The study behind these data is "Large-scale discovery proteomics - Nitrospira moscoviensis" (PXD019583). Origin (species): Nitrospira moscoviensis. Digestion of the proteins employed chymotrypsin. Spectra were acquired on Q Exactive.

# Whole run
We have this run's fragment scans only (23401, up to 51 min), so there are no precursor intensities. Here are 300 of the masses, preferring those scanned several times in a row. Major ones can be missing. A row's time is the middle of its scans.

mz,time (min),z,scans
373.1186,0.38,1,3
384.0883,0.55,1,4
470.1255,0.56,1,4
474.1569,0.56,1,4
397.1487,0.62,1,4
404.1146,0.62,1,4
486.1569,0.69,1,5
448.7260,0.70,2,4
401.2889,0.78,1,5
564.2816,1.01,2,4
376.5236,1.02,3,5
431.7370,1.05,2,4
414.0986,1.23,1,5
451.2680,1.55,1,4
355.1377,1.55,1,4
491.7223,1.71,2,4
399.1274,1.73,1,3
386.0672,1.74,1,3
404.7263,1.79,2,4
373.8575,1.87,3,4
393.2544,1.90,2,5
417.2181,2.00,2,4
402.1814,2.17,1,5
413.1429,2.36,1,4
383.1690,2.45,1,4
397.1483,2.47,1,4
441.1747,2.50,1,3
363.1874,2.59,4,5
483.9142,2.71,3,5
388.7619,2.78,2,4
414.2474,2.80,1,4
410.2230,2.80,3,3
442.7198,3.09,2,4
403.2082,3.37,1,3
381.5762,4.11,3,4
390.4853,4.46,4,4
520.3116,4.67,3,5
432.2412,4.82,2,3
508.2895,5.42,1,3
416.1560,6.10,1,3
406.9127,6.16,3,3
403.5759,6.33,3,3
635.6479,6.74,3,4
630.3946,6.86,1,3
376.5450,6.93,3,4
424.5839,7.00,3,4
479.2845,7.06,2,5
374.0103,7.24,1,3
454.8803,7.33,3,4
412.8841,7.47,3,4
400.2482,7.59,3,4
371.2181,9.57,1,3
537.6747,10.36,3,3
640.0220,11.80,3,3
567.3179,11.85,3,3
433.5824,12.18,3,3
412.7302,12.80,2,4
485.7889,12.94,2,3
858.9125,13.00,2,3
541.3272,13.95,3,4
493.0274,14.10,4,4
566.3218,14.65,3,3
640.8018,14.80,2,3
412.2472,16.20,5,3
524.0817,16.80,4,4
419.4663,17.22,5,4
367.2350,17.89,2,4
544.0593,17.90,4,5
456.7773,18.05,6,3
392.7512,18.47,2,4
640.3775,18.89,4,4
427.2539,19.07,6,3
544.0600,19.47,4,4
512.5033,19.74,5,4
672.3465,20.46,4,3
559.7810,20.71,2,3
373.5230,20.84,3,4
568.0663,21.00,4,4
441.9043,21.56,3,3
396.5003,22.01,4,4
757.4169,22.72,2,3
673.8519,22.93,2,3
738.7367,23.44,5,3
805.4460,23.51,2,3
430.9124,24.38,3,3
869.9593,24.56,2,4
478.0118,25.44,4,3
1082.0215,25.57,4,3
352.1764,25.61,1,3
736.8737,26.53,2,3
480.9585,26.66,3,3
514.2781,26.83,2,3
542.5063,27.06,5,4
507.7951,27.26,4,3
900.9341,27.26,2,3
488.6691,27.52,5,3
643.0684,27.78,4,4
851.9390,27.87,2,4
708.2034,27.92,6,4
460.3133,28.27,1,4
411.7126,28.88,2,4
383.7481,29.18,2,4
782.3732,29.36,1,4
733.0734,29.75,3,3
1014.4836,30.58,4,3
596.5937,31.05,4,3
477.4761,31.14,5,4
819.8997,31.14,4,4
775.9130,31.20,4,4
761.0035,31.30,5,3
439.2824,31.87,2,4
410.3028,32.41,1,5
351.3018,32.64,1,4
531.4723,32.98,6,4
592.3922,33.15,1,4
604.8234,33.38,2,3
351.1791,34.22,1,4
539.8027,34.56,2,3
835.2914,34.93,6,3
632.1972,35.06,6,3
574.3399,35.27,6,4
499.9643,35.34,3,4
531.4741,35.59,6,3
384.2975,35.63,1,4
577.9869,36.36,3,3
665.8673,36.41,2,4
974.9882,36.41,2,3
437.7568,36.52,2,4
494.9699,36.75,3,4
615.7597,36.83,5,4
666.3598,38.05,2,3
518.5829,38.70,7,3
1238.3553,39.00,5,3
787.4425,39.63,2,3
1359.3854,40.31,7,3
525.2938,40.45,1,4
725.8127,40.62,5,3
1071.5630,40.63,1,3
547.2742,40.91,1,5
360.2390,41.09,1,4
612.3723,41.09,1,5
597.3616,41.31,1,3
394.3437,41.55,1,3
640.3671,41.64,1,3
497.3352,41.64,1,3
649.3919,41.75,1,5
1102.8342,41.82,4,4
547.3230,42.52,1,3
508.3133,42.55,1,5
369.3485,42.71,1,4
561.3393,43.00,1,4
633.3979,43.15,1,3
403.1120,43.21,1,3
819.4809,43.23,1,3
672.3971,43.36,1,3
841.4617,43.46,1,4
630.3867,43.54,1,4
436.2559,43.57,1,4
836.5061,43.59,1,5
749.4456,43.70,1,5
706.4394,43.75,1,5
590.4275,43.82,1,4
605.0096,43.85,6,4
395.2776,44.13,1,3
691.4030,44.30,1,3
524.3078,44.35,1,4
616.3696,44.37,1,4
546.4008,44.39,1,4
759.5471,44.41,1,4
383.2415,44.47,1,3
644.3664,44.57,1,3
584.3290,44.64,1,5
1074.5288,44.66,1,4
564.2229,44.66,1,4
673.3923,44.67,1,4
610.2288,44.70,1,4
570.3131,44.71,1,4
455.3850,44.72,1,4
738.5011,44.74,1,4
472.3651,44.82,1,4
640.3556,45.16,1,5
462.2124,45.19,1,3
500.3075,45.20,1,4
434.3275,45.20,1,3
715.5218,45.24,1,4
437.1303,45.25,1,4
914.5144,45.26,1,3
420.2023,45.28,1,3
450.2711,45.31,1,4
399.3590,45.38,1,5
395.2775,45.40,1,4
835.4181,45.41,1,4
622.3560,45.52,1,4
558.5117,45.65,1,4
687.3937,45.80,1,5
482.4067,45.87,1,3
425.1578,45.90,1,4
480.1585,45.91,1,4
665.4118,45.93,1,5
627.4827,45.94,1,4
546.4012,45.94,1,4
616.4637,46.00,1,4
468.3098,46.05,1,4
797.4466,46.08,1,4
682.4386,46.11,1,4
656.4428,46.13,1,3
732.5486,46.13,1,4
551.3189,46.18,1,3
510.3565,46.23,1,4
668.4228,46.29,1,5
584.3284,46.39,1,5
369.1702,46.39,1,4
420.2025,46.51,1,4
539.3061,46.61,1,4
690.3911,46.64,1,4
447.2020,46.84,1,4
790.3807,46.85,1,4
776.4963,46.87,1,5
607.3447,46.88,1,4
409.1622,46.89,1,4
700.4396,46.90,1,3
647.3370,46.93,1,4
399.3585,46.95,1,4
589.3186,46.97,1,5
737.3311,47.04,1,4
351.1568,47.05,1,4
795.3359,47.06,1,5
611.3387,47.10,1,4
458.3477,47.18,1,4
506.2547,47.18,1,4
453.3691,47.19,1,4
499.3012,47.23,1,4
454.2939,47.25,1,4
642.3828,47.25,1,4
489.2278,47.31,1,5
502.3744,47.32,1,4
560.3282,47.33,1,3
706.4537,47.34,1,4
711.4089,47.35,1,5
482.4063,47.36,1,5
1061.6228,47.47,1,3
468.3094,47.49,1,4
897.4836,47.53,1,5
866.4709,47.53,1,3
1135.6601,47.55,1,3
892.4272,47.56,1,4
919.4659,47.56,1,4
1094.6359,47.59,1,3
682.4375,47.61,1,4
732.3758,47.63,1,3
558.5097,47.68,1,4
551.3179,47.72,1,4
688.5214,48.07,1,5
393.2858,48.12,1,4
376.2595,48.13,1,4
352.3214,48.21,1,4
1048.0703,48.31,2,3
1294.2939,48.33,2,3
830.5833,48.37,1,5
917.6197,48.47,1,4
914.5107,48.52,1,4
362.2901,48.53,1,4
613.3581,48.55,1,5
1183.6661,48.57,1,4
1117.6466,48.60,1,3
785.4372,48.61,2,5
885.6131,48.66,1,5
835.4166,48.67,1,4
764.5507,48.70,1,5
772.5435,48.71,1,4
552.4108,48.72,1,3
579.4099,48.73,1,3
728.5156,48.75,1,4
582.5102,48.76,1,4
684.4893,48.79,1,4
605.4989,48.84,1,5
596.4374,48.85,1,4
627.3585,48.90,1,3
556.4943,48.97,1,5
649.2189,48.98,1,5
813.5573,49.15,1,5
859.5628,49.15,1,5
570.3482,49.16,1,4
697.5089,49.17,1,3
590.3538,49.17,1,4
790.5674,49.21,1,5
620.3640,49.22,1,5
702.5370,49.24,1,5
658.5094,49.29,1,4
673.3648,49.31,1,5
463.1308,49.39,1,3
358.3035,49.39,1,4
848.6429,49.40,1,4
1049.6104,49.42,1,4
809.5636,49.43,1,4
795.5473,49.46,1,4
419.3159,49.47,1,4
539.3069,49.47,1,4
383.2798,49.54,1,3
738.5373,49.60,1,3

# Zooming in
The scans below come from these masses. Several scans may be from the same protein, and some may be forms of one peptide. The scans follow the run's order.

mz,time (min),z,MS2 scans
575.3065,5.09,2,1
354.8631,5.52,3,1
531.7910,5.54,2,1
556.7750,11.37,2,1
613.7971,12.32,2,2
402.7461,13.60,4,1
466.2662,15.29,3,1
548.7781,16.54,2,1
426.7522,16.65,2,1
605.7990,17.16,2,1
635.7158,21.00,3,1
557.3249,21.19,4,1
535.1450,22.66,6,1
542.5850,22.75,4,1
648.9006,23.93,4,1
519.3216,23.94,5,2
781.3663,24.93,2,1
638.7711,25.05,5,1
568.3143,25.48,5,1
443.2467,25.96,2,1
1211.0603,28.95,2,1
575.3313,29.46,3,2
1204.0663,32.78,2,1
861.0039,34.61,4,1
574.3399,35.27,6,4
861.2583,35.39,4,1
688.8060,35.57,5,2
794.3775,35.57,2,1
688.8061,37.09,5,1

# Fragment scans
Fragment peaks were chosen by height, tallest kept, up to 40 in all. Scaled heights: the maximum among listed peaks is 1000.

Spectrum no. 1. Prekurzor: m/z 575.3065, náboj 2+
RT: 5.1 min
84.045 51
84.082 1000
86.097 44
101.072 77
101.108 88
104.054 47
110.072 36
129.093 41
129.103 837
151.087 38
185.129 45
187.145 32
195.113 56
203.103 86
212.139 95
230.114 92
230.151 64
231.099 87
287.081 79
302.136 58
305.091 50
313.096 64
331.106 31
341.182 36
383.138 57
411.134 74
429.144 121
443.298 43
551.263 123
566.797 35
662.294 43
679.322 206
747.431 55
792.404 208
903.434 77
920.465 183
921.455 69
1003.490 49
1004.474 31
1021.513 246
Interpretation: KTQIQGRTMS
Confidence: 0.99
Source protein: Large ribosomal subunit protein uL6 (rplF, A0A0K2G9V7)
Identified fragments: 84.082: Imm-K-NH3, 1021.513: y9, 792.404: y7, 679.322: y6, 920.465: y8, 551.263: y5, 212.139: b2-H2O, 101.108: a1, 903.434: y8-NH3, 101.072: Imm-Q, 230.151: b2, 84.045: Imm-Q-NH3, 104.054: Imm-M, 86.097: Imm-L/I, 662.294: y6-NH3, 341.182: b3-NH3, 566.797: precursor-NH3^2

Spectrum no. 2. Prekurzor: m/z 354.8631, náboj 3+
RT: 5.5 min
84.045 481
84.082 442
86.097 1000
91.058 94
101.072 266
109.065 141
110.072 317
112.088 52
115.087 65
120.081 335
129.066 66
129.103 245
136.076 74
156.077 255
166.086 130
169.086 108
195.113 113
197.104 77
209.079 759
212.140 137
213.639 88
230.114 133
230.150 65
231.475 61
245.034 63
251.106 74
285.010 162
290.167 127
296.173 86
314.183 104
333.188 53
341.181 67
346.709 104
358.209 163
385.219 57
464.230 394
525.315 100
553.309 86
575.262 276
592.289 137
Relative to scan 1, the neutral mass is about 87.03 Da lighter. The peaks in common include that scan's b2. Moved by the same mass: that scan's y5 to 464.230 (y4 here), y6 to 592.289 (y5 here).
Interpretation: KTQIQGRTM
Confidence: 0.99
Source protein: Large ribosomal subunit protein uL6 (rplF, A0A0K2G9V7)
Identified fragments: 86.097: Imm-L/I, 84.045: Imm-Q-NH3, 84.082: Imm-K-NH3, 464.230: y4, 575.262: y5-NH3, 101.072: Imm-Q, 358.209: b3, 592.289: y5, 212.140: b2-H2O, 251.106: y2, 341.181: b3-NH3, 230.150: b2, 112.088: Imm-R-NH3

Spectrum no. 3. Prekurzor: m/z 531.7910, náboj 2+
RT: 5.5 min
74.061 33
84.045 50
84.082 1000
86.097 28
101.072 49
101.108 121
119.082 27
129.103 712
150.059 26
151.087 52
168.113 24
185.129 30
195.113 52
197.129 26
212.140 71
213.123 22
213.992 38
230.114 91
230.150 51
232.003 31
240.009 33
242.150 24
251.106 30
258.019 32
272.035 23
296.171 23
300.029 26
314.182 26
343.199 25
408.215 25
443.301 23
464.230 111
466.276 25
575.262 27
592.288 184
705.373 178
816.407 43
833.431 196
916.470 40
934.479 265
Same neutral mass as scan 2, in a different charge state and at about the same time. Recurring here: that scan's b2, y2, y4 and y5.
Interpretation: KTQIQGRTM
Confidence: 0.99
Source protein: Large ribosomal subunit protein uL6 (rplF, A0A0K2G9V7)
Identified fragments: 84.082: Imm-K-NH3, 934.479: y8, 833.431: y7, 592.288: y5, 705.373: y6, 101.108: a1, 464.230: y4, 212.140: b2-H2O, 230.150: b2, 84.045: Imm-Q-NH3, 101.072: Imm-Q, 816.407: y7-NH3, 916.470: y8-H2O, 74.061: Imm-T, 251.106: y2, 86.097: Imm-L/I, 575.262: y5-NH3, 150.059: y1, 343.199: int(TQI), 408.215: y7-H2O^2, 213.123: b2-NH3

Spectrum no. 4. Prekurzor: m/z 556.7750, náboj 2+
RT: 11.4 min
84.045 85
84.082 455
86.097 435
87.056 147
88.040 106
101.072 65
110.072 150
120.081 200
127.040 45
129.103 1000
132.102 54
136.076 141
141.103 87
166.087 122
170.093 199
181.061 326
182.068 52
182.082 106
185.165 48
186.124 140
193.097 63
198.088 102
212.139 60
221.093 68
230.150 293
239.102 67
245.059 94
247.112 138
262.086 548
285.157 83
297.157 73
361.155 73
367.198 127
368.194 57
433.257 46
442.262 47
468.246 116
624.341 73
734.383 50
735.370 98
Interpretation: NM[Oxidation]VQGVTKGY
Confidence: 0.99
Source protein: Large ribosomal subunit protein uL6 (rplF, A0A0K2G9V7)
Identified fragments: 262.086: b2, 84.082: Imm-K-NH3, 87.056: a1, 136.076: Imm-Y, 367.198: y3, 468.246: y4, 182.082: y1, 198.088: b2-CH4SO, 735.370: y7-NH3, 245.059: b2-NH3, 84.045: Imm-Q-NH3, 285.157: int(VQG), 297.157: b3-CH4SO, 624.341: y6, 361.155: b3, 221.093: y2-H2O, 239.102: y2, 101.072: Imm-Q, 734.383: y7-H2O

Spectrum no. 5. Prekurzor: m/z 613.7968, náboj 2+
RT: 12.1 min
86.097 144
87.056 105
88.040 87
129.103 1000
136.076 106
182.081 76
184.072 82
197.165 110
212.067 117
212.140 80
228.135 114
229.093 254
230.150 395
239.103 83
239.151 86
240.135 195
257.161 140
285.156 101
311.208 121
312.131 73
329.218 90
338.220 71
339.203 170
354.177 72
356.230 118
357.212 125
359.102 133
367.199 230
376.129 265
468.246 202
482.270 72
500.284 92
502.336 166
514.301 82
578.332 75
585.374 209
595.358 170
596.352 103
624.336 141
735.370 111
Against scan 4, this peptide measures about 114.04 Da heavier. Shared peaks include that scan's y1, y2, y3, y4 and y6. Moved by the same mass: scan 4's b2 to 376.129 (b3 here).
Interpretation: NNM[Oxidation]VQGVTKGY
Confidence: 0.99
Source protein: Large ribosomal subunit protein uL6 (rplF, A0A0K2G9V7)
Identified fragments: 376.129: b3, 229.093: b2, 367.199: y3, 468.246: y4, 624.336: y6, 359.102: b3-NH3, 311.208: int(VTK-H2O), 212.067: b2-NH3, 735.370: y7-NH3, 136.076: Imm-Y, 87.056: a1, 285.156: int(VQG), 329.218: int(VTK), 239.103: y2, 182.081: y1, 312.131: b3-CH4SO

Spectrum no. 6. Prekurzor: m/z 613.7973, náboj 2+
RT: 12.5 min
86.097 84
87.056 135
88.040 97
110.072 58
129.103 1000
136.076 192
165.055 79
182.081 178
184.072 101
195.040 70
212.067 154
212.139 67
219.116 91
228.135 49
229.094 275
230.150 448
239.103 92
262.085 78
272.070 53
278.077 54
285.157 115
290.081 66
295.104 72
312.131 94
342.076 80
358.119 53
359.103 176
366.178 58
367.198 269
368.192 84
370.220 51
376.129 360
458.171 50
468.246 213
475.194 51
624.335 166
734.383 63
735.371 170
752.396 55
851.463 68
The same precursor as scan 5 and at about the same time. Shared peaks include that scan's b2, b3, y1, y2, y3, y4 and y6.
Interpretation: NNM[Oxidation]VQGVTKGY
Confidence: 0.99
Source protein: Large ribosomal subunit protein uL6 (rplF, A0A0K2G9V7)
Identified fragments: 230.150: int(TK), 376.129: b3, 229.094: b2, 367.198: y3, 468.246: y4, 136.076: Imm-Y, 182.081: y1, 359.103: b3-NH3, 735.371: y7-NH3, 624.335: y6, 212.067: b2-NH3, 87.056: a1, 285.157: int(VQG), 312.131: b3-CH4SO, 239.103: y2, 262.085: int(NM[Oxidation]), 851.463: y8, 212.139: int(TK-H2O), 734.383: y7-H2O, 752.396: y7, 358.119: b3-H2O, 475.194: b4, 458.171: b4-NH3, 228.135: int(VQ)

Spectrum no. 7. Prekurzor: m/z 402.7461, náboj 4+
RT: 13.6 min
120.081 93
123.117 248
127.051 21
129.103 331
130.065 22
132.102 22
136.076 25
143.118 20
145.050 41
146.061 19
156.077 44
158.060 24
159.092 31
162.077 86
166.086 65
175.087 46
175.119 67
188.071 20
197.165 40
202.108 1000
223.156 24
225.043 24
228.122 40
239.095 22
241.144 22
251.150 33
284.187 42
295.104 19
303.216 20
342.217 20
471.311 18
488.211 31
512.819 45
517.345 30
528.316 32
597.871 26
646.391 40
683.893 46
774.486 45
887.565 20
Interpretation: KIGDGIHLKEITKR
Confidence: 0.90
Source protein: Large ribosomal subunit protein bL25 (rplY, A0A0K2G7Z5)
Identified fragments: 175.119: y1, 683.893: y12^2, 512.819: y8^2, 774.486: y6, 646.391: y5, 517.345: y4, 597.871: y10^2, 303.216: y2, 887.565: y7, 342.217: y8^3

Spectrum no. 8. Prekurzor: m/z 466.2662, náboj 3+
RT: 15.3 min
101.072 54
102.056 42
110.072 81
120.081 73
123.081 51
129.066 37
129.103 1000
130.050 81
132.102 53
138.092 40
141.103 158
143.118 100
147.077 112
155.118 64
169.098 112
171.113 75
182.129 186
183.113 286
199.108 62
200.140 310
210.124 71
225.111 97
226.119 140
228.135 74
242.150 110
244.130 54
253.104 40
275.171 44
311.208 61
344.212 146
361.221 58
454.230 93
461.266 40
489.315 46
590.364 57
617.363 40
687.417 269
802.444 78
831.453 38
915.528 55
Interpretation: QVPAGIDVKVDKQ
Confidence: 0.90
Source protein: Large ribosomal subunit protein uL6 (rplF, A0A0K2G9V7)
Identified fragments: 200.140: a2, 147.077: y1, 130.050: y1-NH3, 228.135: b2, 210.124: b2-H2O, 101.072: a1, 275.171: y2, 138.092: y2^2, 617.363: y5, 831.453: y7, 129.066: y1-H2O

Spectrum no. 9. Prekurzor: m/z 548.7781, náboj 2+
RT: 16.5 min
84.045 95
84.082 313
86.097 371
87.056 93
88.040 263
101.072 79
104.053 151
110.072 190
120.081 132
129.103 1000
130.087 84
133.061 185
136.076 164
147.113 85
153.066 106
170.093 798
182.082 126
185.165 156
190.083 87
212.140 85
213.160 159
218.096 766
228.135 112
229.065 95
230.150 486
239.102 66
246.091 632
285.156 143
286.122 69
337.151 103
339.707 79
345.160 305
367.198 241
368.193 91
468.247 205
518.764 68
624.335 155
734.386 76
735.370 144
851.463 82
Compared with scan 4, this peptide measures about 15.99 Da lighter. The peaks in common include scan 4's y1, y2, y3, y4 and y6. Moved by the same mass: that scan's b2 to 246.091, b3 to 345.160.
Interpretation: NMVQGVTKGY
Confidence: 0.99
Source protein: Large ribosomal subunit protein uL6 (rplF, A0A0K2G9V7)
Identified fragments: 218.096: a2, 246.091: b2, 84.082: Imm-K-NH3, 345.160: b3, 367.198: y3, 468.247: y4, 136.076: Imm-Y, 624.335: y6, 104.053: Imm-M, 735.370: y7-NH3, 285.156: int(VQG), 182.082: y1, 229.065: b2-NH3, 84.045: Imm-Q-NH3, 87.056: a1, 851.463: y8, 101.072: Imm-Q, 734.386: y7-H2O, 239.102: y2

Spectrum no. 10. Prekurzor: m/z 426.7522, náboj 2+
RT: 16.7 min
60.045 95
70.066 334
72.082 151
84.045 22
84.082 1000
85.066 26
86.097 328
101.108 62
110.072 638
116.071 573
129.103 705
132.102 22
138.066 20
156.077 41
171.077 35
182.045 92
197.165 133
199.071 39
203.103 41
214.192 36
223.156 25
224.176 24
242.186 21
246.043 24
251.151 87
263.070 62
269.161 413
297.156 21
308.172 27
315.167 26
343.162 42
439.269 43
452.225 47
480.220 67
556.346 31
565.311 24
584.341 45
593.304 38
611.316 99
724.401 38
Interpretation: KIGDGIHL
Confidence: 0.99
Source protein: Large ribosomal subunit protein bL25 (rplY, A0A0K2G7Z5)
Identified fragments: 84.082: Imm-K-NH3, 110.072: Imm-H, 269.161: y2, 86.097: Imm-L/I, 611.316: y6, 251.151: y2-H2O, 101.108: a1, 584.341: b6, 439.269: y4, 343.162: int(IGDG), 593.304: y6-H2O, 724.401: y7, 214.192: a2, 556.346: a6, 308.172: int(GIH), 224.176: b2-H2O, 132.102: y1, 242.186: b2, 297.156: y6-H2O^2

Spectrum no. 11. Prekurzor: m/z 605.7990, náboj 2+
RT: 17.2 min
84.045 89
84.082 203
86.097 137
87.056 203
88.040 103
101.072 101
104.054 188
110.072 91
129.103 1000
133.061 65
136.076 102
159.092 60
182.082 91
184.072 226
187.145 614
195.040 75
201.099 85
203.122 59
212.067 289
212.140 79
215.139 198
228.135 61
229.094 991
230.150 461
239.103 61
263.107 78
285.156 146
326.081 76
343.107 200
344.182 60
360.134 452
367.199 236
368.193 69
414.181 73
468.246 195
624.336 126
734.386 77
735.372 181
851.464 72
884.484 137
Against scan 5, the neutral mass is about 16.00 Da lighter. Recurring here: that scan's b2, y1, y2, y3, y4 and y6. Moved by the same mass: that scan's b3 to 360.134.
Interpretation: NNMVQGVTKGY
Confidence: 0.99
Source protein: Large ribosomal subunit protein uL6 (rplF, A0A0K2G9V7)
Identified fragments: 229.094: b2, 230.150: int(TK), 360.134: b3, 212.067: b2-NH3, 367.199: y3, 84.082: Imm-K-NH3, 87.056: a1, 343.107: b3-NH3, 468.246: y4, 104.054: Imm-M, 735.372: y7-NH3, 285.156: int(VQG), 624.336: y6, 136.076: Imm-Y, 101.072: Imm-Q, 182.082: y1, 84.045: Imm-Q-NH3, 201.099: a2, 212.140: int(TK-H2O), 734.386: y7-H2O, 851.464: y8, 228.135: int(VQ), 239.103: y2

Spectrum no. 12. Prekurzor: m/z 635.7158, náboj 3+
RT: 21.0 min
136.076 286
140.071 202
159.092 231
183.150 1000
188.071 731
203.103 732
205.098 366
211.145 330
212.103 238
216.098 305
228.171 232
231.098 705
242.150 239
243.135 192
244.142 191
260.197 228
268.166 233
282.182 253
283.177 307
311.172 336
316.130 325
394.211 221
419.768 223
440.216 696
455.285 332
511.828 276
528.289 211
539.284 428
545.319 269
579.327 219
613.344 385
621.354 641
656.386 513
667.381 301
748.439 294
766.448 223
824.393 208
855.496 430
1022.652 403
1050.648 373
Interpretation: SRIGNKPIAIPGGVEVKVA
Confidence: 0.90
Source protein: Large ribosomal subunit protein uL6 (rplF, A0A0K2G9V7)
Identified fragments: 656.386: b6, 855.496: y9, 1022.652: a10, 1050.648: b10, 766.448: y16-NH3^2, 528.289: b5, 244.142: b2

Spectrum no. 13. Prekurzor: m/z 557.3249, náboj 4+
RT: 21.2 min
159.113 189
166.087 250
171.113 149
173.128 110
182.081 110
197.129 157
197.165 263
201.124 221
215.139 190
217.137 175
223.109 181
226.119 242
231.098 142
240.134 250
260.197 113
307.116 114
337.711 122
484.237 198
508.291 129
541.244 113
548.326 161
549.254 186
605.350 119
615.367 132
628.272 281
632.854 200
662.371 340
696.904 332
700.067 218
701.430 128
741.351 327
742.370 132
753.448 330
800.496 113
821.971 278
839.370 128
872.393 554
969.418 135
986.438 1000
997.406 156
Interpretation: KIGDGIHLKEITKREGIRY
Confidence: 0.90
Source protein: Large ribosomal subunit protein bL25 (rplY, A0A0K2G7Z5)
Identified fragments: 662.371: y17^3, 696.904: y11^2, 753.448: y12^2, 821.971: y13^2, 700.067: y18^3, 632.854: y10^2, 548.326: y13^3, 508.291: y4, 182.081: y1

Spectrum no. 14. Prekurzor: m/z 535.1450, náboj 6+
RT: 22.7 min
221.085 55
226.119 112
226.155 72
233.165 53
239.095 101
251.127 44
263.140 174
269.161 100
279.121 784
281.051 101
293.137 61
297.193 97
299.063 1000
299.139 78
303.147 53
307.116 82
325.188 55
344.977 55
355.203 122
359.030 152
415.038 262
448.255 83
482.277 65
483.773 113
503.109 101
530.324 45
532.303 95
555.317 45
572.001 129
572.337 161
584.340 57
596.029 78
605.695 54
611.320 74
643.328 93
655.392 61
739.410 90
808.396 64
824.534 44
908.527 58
Interpretation: EISM[Oxidation]SKPIRVKVPIHVVGGVPAGVKEGGVLH
Confidence: 0.60
Source protein: Large ribosomal subunit protein bL25 (rplY, A0A0K2G7Z5), if the peptide is right
Identified fragments: 355.203: y11^3, 483.773: y10^2, 269.161: y2, 532.303: y11^2, 739.410: y7, 448.255: y9^2, 611.320: y6, 482.277: y5

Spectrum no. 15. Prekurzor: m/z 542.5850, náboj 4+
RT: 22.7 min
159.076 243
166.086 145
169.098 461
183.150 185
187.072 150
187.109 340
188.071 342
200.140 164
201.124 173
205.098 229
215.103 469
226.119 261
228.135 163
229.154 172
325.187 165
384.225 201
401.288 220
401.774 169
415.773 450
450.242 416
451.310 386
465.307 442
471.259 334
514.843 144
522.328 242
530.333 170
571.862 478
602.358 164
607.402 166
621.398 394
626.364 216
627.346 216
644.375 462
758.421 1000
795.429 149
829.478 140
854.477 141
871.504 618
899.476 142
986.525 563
Interpretation: RVKVPIHVVGGVPAGVKEGGVL
Confidence: 0.90
Source protein: Large ribosomal subunit protein bL25 (rplY, A0A0K2G7Z5)
Identified fragments: 571.862: b11^2, 415.773: b7^2, 465.307: b8^2, 621.398: b12^2, 602.358: y6, 514.843: b9^2, 829.478: y9

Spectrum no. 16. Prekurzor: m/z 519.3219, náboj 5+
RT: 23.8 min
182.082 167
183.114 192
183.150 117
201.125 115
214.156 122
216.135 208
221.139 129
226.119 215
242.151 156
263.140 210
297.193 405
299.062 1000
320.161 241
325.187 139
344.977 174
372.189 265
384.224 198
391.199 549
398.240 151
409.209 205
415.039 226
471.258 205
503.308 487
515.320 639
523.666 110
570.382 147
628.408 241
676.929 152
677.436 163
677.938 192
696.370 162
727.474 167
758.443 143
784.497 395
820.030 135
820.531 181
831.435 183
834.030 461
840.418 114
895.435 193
Relative to scan 15, the neutral mass is about 425.26 Da heavier. Shifted by that mass, divided by the ion's charge: scan 15's b7^2 to 628.408 (b11^2 here), b8^2 to 677.938 (b12^2 here), b9^2 to 727.474 (b13^2 here), b11^2 to 784.497 (b15^2 here), b12^2 to 834.030 (b16^2 here).
Interpretation: SKPIRVKVPIHVVGGVPAGVKEGGVL
Confidence: 0.90
Source protein: Large ribosomal subunit protein bL25 (rplY, A0A0K2G7Z5)
Identified fragments: 834.030: b16^2, 784.497: b15^2, 628.408: b11^2, 216.135: b2, 677.938: b12^2, 727.474: b13^2, 758.443: y8

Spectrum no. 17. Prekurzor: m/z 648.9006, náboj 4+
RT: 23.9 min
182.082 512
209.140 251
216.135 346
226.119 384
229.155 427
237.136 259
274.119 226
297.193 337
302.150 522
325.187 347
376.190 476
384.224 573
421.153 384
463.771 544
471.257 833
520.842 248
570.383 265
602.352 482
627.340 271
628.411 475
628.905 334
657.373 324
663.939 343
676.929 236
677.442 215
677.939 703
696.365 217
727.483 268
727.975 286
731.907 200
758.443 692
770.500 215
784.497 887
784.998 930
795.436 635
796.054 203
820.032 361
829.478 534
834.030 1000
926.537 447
Same neutral mass as scan 16, in a different charge state and at about the same time. Recurring here: scan 16's b2, b11^2, b12^2, b15^2, b16^2 and y8.
Interpretation: SKPIRVKVPIHVVGGVPAGVKEGGVL
Confidence: 0.90
Source protein: Large ribosomal subunit protein bL25 (rplY, A0A0K2G7Z5)
Identified fragments: 834.030: b16^2, 784.998: b15^2 isotope, 784.497: b15^2, 677.939: b12^2, 758.443: y8, 463.771: y10^2, 829.478: y9, 602.352: y6, 628.411: b11^2, 926.537: y10, 226.119: int(PAG), 325.187: int(GVPA), 216.135: b2

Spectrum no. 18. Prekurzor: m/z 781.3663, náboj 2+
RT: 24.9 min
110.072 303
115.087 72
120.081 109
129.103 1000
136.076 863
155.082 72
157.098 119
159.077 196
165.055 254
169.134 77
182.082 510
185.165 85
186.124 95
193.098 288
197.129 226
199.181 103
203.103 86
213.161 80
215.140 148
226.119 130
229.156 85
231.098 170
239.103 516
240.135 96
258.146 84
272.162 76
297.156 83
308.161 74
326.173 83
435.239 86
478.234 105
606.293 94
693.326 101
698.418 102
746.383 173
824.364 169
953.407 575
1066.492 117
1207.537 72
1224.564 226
Interpretation: KGYEQSMEITGVGY
Confidence: 0.99
Source protein: Large ribosomal subunit protein uL6 (rplF, A0A0K2G9V7)
Identified fragments: 129.103: int(GV-CO), 136.076: Imm-Y, 953.407: b8, 239.103: y2, 182.082: y1, 1224.564: b11, 197.129: int(IT-H2O), 159.077: int(TG), 824.364: b7, 215.140: int(IT), 157.098: int(GV), 1066.492: b9, 478.234: b4, 693.326: b6, 240.135: int(TGV-H2O), 186.124: b2, 606.293: b5, 258.146: int(TGV), 272.162: int(ITG), 1207.537: b11-NH3

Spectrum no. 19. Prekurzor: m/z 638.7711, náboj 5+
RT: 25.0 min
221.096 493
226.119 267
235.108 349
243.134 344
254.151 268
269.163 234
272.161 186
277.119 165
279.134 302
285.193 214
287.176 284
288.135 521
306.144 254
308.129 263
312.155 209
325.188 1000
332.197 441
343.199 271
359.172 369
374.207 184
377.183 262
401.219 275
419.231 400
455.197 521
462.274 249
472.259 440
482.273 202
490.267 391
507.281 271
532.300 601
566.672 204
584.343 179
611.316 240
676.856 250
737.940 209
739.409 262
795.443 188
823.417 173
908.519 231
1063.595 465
Interpretation: EISMSKPIRVKVPIHVVGGVPAGVKEGGVLH
Confidence: 0.60
Source protein: Large ribosomal subunit protein bL25 (rplY, A0A0K2G7Z5), if the peptide is right
Identified fragments: 325.188: int(GVPA), 532.300: y11^2, 1063.595: y11, 243.134: b2, 254.151: int(GVP), 226.119: int(PAG), 739.409: y7, 611.316: y6, 269.163: y2, 285.193: int(GVK), 312.155: b3-H2O, 482.273: y5

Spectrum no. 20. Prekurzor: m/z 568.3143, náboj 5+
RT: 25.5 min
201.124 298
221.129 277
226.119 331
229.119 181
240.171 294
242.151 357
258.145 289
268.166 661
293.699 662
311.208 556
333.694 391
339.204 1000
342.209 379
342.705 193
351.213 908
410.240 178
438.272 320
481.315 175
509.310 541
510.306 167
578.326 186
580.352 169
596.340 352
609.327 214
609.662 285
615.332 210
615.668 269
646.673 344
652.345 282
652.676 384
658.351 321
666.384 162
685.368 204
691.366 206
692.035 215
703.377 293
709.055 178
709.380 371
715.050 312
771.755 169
Interpretation: SVAPGIAVAVENGQIVVSRSSDDRRVR
Confidence: 0.90
Source protein: Large ribosomal subunit protein uL6 (rplF, A0A0K2G9V7)
Identified fragments: 339.204: int(APGI), 351.213: y5^2, 293.699: y4^2, 268.166: int(VAP), 509.310: int(PGIAVA), 342.209: y5-H2O^2, 242.151: int(GIA), 596.340: b7, 226.119: int(APG), 658.351: y17^3, 438.272: int(PGIAV), 715.050: y19^3, 258.145: b3, 615.668: y16^3 isotope, 615.332: y16^3, 691.366: y18^3, 578.326: b7-H2O, 771.755: y21^3

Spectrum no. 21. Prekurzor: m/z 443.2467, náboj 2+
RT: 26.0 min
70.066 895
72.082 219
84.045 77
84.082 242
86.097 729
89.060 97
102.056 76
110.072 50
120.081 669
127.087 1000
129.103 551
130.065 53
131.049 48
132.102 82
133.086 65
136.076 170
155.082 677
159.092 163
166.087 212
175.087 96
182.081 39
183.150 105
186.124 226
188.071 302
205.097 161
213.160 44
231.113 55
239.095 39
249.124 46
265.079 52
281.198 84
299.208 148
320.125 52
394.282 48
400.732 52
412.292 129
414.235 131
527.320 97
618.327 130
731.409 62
Interpretation: GPLGKLDW
Confidence: 0.98
Source protein: Large ribosomal subunit protein uL6 (rplF, A0A0K2G9V7)
Identified fragments: 127.087: a2, 70.066: Imm-P, 86.097: Imm-L/I, 155.082: b2, 84.082: Imm-K-NH3, 186.124: int(GK), 159.092: Imm-W, 205.097: y1, 299.208: int(LGK), 414.235: int(GKLD), 618.327: y5, 412.292: int(LGKL), 731.409: y6, 320.125: y2

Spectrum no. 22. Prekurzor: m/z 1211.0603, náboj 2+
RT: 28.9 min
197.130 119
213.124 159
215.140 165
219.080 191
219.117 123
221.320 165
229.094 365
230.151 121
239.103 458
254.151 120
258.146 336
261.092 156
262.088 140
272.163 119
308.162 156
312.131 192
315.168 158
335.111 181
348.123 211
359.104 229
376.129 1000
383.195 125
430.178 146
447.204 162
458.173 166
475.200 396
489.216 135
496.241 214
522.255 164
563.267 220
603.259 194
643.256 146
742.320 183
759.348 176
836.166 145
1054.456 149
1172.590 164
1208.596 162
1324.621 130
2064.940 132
Relative to scan 6, the neutral mass is about 1194.53 Da heavier. Recurring here: scan 6's b2, b3, b4 and y2.
Interpretation: NNM[Oxidation]VQGVTKGYEQSMEITGVGY
Confidence: 0.90
Source protein: Large ribosomal subunit protein uL6 (rplF, A0A0K2G9V7)
Identified fragments: 376.129: b3, 239.103: y2, 475.200: b4, 229.094: b2, 258.146: int(GVT), 359.104: b3-NH3, 496.241: y5, 348.123: int(SME), 603.259: b5, 312.131: b3-CH4SO, 219.080: int(SM), 742.320: b7-NH3, 759.348: b7, 458.173: b4-NH3, 215.140: int(IT), 447.204: a4, 315.168: int(TGVG), 261.092: int(ME), 643.256: b6-NH3, 262.088: int(NM[Oxidation]), 489.216: int(NM[Oxidation]VQ), 230.151: int(TK), 254.151: int(ITG-H2O), 272.163: int(ITG), 197.130: int(IT-H2O)

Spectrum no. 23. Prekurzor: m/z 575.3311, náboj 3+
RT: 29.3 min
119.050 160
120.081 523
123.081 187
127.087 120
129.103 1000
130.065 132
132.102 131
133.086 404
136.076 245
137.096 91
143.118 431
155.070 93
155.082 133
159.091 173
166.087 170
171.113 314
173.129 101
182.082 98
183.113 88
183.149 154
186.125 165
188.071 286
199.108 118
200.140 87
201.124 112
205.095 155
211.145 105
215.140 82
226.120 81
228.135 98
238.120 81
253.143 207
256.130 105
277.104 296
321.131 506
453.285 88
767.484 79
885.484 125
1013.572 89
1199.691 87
Interpretation: VAGPTVSVKGPLGKLDW
Confidence: 0.90
Source protein: Large ribosomal subunit protein uL6 (rplF, A0A0K2G9V7)
Identified fragments: 143.118: a2, 171.113: b2, 159.091: Imm-W, 205.095: y1, 885.484: y8, 256.130: int(GPT), 228.135: b3, 1013.572: y9, 200.140: a3, 1199.691: y11, 226.120: int(AGP), 238.120: int(GPT-H2O)

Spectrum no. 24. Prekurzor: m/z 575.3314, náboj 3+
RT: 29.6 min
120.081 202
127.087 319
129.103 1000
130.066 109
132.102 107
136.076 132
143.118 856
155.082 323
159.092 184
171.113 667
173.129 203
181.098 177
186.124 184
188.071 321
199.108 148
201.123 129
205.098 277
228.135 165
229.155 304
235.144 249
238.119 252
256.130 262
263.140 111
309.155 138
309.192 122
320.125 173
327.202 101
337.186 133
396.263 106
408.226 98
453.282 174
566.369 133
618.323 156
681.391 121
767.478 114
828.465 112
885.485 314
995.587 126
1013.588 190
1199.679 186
The same precursor as scan 23 and at about the same time. Shared peaks include scan 23's b2, b3, y1, y8, y9 and y11.
Interpretation: VAGPTVSVKGPLGKLDW
Confidence: 0.99
Source protein: Large ribosomal subunit protein uL6 (rplF, A0A0K2G9V7)
Identified fragments: 143.118: a2, 171.113: b2, 885.485: y8, 205.098: y1, 256.130: int(GPT), 238.119: int(GPT-H2O), 1013.588: y9, 1199.679: y11, 159.092: Imm-W, 320.125: y2, 228.135: b3, 618.323: y5, 828.465: y7, 396.263: int(KGPL), 408.226: b5-H2O

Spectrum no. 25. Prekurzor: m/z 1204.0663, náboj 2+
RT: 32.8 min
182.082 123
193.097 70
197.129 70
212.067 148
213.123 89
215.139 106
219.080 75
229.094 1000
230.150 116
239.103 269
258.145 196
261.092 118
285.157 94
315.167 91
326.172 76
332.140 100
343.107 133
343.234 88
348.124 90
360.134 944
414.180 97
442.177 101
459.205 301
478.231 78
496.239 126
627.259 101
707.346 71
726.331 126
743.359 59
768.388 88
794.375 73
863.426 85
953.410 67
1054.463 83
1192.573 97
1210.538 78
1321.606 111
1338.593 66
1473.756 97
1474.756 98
Interpretation: NNMVQGVTKGYEQSMEITGVGY isolated at M+2
Confidence: 0.90
Source protein: Large ribosomal subunit protein uL6 (rplF, A0A0K2G9V7)
Identified fragments: 229.094: b2, 360.134: b3, 459.205: b4, 239.103: y2, 258.145: int(GVT), 212.067: b2-NH3, 343.107: b3-NH3, 726.331: b7-NH3, 496.239: y5, 182.082: y1, 261.092: int(ME), 230.150: int(TK), 1321.606: b12, 215.139: int(IT), 442.177: b4-NH3, 627.259: b6-NH3, 332.140: a3, 1192.573: b11, 285.157: int(VQG), 315.167: int(TGVG), 348.124: int(SME), 478.231: y5-H2O, 219.080: int(SM), 197.129: int(IT-H2O), 743.359: b7

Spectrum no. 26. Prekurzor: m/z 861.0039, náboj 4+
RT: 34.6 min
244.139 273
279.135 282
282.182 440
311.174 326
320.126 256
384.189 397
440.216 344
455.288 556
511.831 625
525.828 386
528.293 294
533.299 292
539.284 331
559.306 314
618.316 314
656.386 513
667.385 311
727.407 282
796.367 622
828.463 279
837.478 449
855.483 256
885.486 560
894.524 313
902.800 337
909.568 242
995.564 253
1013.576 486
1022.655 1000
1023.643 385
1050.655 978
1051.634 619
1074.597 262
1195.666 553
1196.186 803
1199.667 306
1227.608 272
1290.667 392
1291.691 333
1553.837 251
Interpretation: SRIGNKPIAIPGGVEVKVAGPTVSVKGPLGKLDW isolated at M+1
Confidence: 0.90
Source protein: Large ribosomal subunit protein uL6 (rplF, A0A0K2G9V7)
Identified fragments: 1022.655: a10, 1050.655: b10, 885.486: y8, 1195.666: y24^2, 656.386: b6, 1013.576: y9, 282.182: int(PIA), 525.828: b10^2, 440.216: int(PGGVE), 539.284: int(PGGVEV), 311.174: int(PGGV), 618.316: y5, 1199.667: y11, 528.293: b5, 828.463: y7, 244.139: b2, 320.126: y2, 995.564: y9-H2O

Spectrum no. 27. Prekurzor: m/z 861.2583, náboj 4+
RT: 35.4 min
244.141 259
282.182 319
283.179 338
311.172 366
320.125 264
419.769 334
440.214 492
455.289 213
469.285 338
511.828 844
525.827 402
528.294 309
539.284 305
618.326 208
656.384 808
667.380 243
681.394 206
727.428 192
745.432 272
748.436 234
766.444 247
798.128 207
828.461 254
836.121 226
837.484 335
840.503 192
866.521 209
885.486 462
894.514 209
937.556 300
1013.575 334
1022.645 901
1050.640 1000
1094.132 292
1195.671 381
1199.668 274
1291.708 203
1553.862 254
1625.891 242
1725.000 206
Interpretation: SRIGNKPIAIPGGVEVKVAGPTVSVKGPLGKLDW isolated at M+2
Confidence: 0.90
Source protein: Large ribosomal subunit protein uL6 (rplF, A0A0K2G9V7)
Identified fragments: 1050.640: b10, 1022.645: a10, 656.384: b6, 440.214: int(PGGVE), 885.486: y8, 525.827: b10^2, 1195.671: y24^2, 311.172: int(PGGV), 283.179: int(KGP), 469.285: b9^2, 1013.575: y9, 282.182: int(PIA), 528.294: b5, 539.284: int(PGGVEV), 937.556: b9, 1199.668: y11, 745.432: b15^2, 320.125: y2, 244.141: b2, 1553.862: y15, 828.461: y7, 866.521: b8, 618.326: y5

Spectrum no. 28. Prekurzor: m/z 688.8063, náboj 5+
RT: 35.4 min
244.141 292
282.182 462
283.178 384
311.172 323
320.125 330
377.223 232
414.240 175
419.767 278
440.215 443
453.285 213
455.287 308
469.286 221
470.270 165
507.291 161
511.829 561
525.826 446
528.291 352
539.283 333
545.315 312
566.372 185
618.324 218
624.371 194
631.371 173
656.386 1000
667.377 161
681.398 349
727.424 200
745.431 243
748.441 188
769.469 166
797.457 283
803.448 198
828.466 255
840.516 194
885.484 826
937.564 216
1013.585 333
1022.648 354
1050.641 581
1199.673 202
Compared with scan 12, this peptide measures about 1534.87 Da heavier. Shared peaks include scan 12's b2, b5, b6 and b10.
Interpretation: SRIGNKPIAIPGGVEVKVAGPTVSVKGPLGKLDW
Confidence: 0.90
Source protein: Large ribosomal subunit protein uL6 (rplF, A0A0K2G9V7)
Identified fragments: 656.386: b6, 885.484: y8, 1050.641: b10, 282.182: int(PIA), 525.826: b10^2, 440.215: int(PGGVE), 283.178: int(KGP), 1022.648: a10, 528.291: b5, 539.283: int(PGGVEV), 1013.585: y9, 320.125: y2, 311.172: int(PGGV), 244.141: b2, 797.457: y24^3, 828.466: y7, 745.431: b15^2, 377.223: b7^2, 469.286: b9^2, 618.324: y5, 937.564: b9, 453.285: int(NKPI), 1199.673: y11, 624.371: int(PLGKLD), 414.240: b4, 631.371: b13^2, 507.291: y9^2

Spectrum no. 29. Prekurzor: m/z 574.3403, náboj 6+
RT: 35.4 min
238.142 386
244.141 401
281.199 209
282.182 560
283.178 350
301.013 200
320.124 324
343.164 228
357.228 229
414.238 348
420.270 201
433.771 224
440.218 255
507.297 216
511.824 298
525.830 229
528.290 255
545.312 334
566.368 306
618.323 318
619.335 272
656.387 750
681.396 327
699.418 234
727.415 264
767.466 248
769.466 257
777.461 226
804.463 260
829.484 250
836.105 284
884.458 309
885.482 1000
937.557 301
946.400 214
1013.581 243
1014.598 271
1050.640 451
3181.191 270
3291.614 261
Interpretation: SRIGNKPIAIPGGVEVKVAGPTVSVKGPLGKLDW isolated at M+1
Confidence: 0.90
Source protein: Large ribosomal subunit protein uL6 (rplF, A0A0K2G9V7)
Identified fragments: 885.482: y8, 656.387: b6, 282.182: int(PIA), 1050.640: b10, 244.141: b2, 283.178: int(KGP), 414.238: int(GKLD), 320.124: y2, 618.323: y5, 937.557: b9, 440.218: int(PGGVE), 528.290: b5, 1013.581: y9, 525.830: b10^2, 357.228: b3, 343.164: int(GGVE), 433.771: b8^2, 507.297: y9^2

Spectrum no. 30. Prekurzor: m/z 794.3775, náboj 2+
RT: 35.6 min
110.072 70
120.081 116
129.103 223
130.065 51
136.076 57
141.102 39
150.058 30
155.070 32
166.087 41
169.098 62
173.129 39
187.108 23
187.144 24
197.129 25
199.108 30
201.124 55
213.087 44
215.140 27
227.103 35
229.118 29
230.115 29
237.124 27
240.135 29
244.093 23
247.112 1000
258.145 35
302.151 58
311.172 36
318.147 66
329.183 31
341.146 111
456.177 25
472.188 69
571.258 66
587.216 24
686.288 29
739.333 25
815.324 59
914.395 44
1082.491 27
Interpretation: LDDPDQMVVSVAAPM
Confidence: 0.90
Source protein: Large ribosomal subunit protein bL25 (rplY, A0A0K2G7Z5)
Identified fragments: 247.112: y2, 341.146: int(PDQ), 472.188: int(PDQM), 318.147: y3, 571.258: int(PDQMV), 169.098: int(AP), 815.324: b7, 201.124: a2, 914.395: b8, 213.087: int(DP), 141.102: int(AP-CO), 258.145: int(SVA), 329.183: int(SVAA), 150.058: y1, 229.118: b2, 240.135: int(AAP), 1082.491: b10-H2O, 244.093: int(DQ), 187.108: int(VS)

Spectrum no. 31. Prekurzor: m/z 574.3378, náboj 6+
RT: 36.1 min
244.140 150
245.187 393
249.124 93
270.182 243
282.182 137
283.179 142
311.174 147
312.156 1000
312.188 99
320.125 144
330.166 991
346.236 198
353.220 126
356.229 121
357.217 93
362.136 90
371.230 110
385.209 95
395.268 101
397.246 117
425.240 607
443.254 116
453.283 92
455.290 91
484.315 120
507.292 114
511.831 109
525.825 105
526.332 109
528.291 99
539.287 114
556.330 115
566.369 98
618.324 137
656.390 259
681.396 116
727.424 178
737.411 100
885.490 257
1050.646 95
Interpretation: SRIGNKPIAIPGGVEVKVAGPTVSVKGPLGKLDW isolated at M+1
Confidence: 0.90
Source protein: Large ribosomal subunit protein uL6 (rplF, A0A0K2G9V7)
Identified fragments: 656.390: b6, 885.490: y8, 244.140: b2, 320.125: y2, 618.324: y5, 507.292: y9^2, 525.825: b10^2, 528.291: b5, 1050.646: b10

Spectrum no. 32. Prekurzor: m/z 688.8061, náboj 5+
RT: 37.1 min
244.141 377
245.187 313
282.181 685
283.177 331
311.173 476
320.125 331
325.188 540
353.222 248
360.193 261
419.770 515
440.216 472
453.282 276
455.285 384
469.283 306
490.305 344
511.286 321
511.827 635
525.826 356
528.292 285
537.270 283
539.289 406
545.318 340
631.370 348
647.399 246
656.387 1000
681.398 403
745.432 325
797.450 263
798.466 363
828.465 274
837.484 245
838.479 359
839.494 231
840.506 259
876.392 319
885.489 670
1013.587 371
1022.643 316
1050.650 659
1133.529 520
The same precursor as scan 28, but 2 min later. Shared peaks include that scan's b10^2, b13^2, b15^2, y2, y7, y8, y9 and y24^3.
Interpretation: SRIGNKPIAIPGGVEVKVAGPTVSVKGPLGKLDW
Confidence: 0.90
Source protein: Large ribosomal subunit protein uL6 (rplF, A0A0K2G9V7)
Identified fragments: 656.387: b6, 282.181: int(PIA), 885.489: y8, 1050.650: b10, 325.188: int(IPGG), 311.173: int(PGGV), 440.216: int(PGGVE), 244.141: b2, 1013.587: y9, 525.826: b10^2, 631.370: b13^2, 320.125: y2, 283.177: int(KGP), 745.432: b15^2, 469.283: b9^2, 528.292: b5, 453.282: int(NKPI), 828.465: y7, 797.450: y24^3

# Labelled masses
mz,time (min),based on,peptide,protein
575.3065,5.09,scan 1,KTQIQGRTMS,rplF
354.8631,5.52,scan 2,KTQIQGRTM,rplF
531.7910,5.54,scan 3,KTQIQGRTM,rplF
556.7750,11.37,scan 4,NM[Oxidation]VQGVTKGY,rplF
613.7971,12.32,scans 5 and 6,NNM[Oxidation]VQGVTKGY,rplF
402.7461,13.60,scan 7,KIGDGIHLKEITKR,rplY
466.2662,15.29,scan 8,QVPAGIDVKVDKQ,rplF
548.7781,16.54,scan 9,NMVQGVTKGY,rplF
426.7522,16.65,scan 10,KIGDGIHL,rplY
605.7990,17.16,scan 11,NNMVQGVTKGY,rplF
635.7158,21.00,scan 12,SRIGNKPIAIPGGVEVKVA,rplF
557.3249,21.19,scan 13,KIGDGIHLKEITKREGIRY,rplY
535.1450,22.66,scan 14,EISM[Oxidation]SKPIRVKVPIHVVGGVPAGVKEGGVLH (uncertain),"rplY, if the peptide is right"
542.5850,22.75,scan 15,RVKVPIHVVGGVPAGVKEGGVL,rplY
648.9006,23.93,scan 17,SKPIRVKVPIHVVGGVPAGVKEGGVL,rplY
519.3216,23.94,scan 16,SKPIRVKVPIHVVGGVPAGVKEGGVL,rplY
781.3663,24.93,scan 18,KGYEQSMEITGVGY,rplF
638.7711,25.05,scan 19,EISMSKPIRVKVPIHVVGGVPAGVKEGGVLH (uncertain),"rplY, if the peptide is right"
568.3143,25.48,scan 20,SVAPGIAVAVENGQIVVSRSSDDRRVR,rplF
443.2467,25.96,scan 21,GPLGKLDW,rplF
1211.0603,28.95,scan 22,NNM[Oxidation]VQGVTKGYEQSMEITGVGY,rplF
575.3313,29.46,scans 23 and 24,VAGPTVSVKGPLGKLDW,rplF
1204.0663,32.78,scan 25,NNMVQGVTKGYEQSMEITGVGY isolated at M+2,rplF
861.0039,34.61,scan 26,SRIGNKPIAIPGGVEVKVAGPTVSVKGPLGKLDW isolated at M+1,rplF
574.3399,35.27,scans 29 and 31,SRIGNKPIAIPGGVEVKVAGPTVSVKGPLGKLDW isolated at M+1,rplF
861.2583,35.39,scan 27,SRIGNKPIAIPGGVEVKVAGPTVSVKGPLGKLDW isolated at M+2,rplF
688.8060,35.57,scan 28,SRIGNKPIAIPGGVEVKVAGPTVSVKGPLGKLDW,rplF
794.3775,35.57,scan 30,LDDPDQMVVSVAAPM,rplY
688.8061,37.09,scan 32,SRIGNKPIAIPGGVEVKVAGPTVSVKGPLGKLDW,rplF

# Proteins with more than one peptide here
- Scans 1, 2, 3, 4, 5, 6, 8, 9, 11, 12, 18, 20, 21, 22, 23, 24, 25, 26, 27, 28, 29, 31 and 32: 12 peptides of Large ribosomal subunit protein uL6 (rplF, A0A0K2G9V7). These scans cover residues 2-62, 73-104 and 116-128 of its 178 residues.
- Scans 7, 10, 13, 15, 16, 17 and 30: 6 peptides of Large ribosomal subunit protein bL25 (rplY, A0A0K2G7Z5). These scans cover residues 101-126 and 154-187 of its 260 residues. Scans 14 and 19 may belong here too.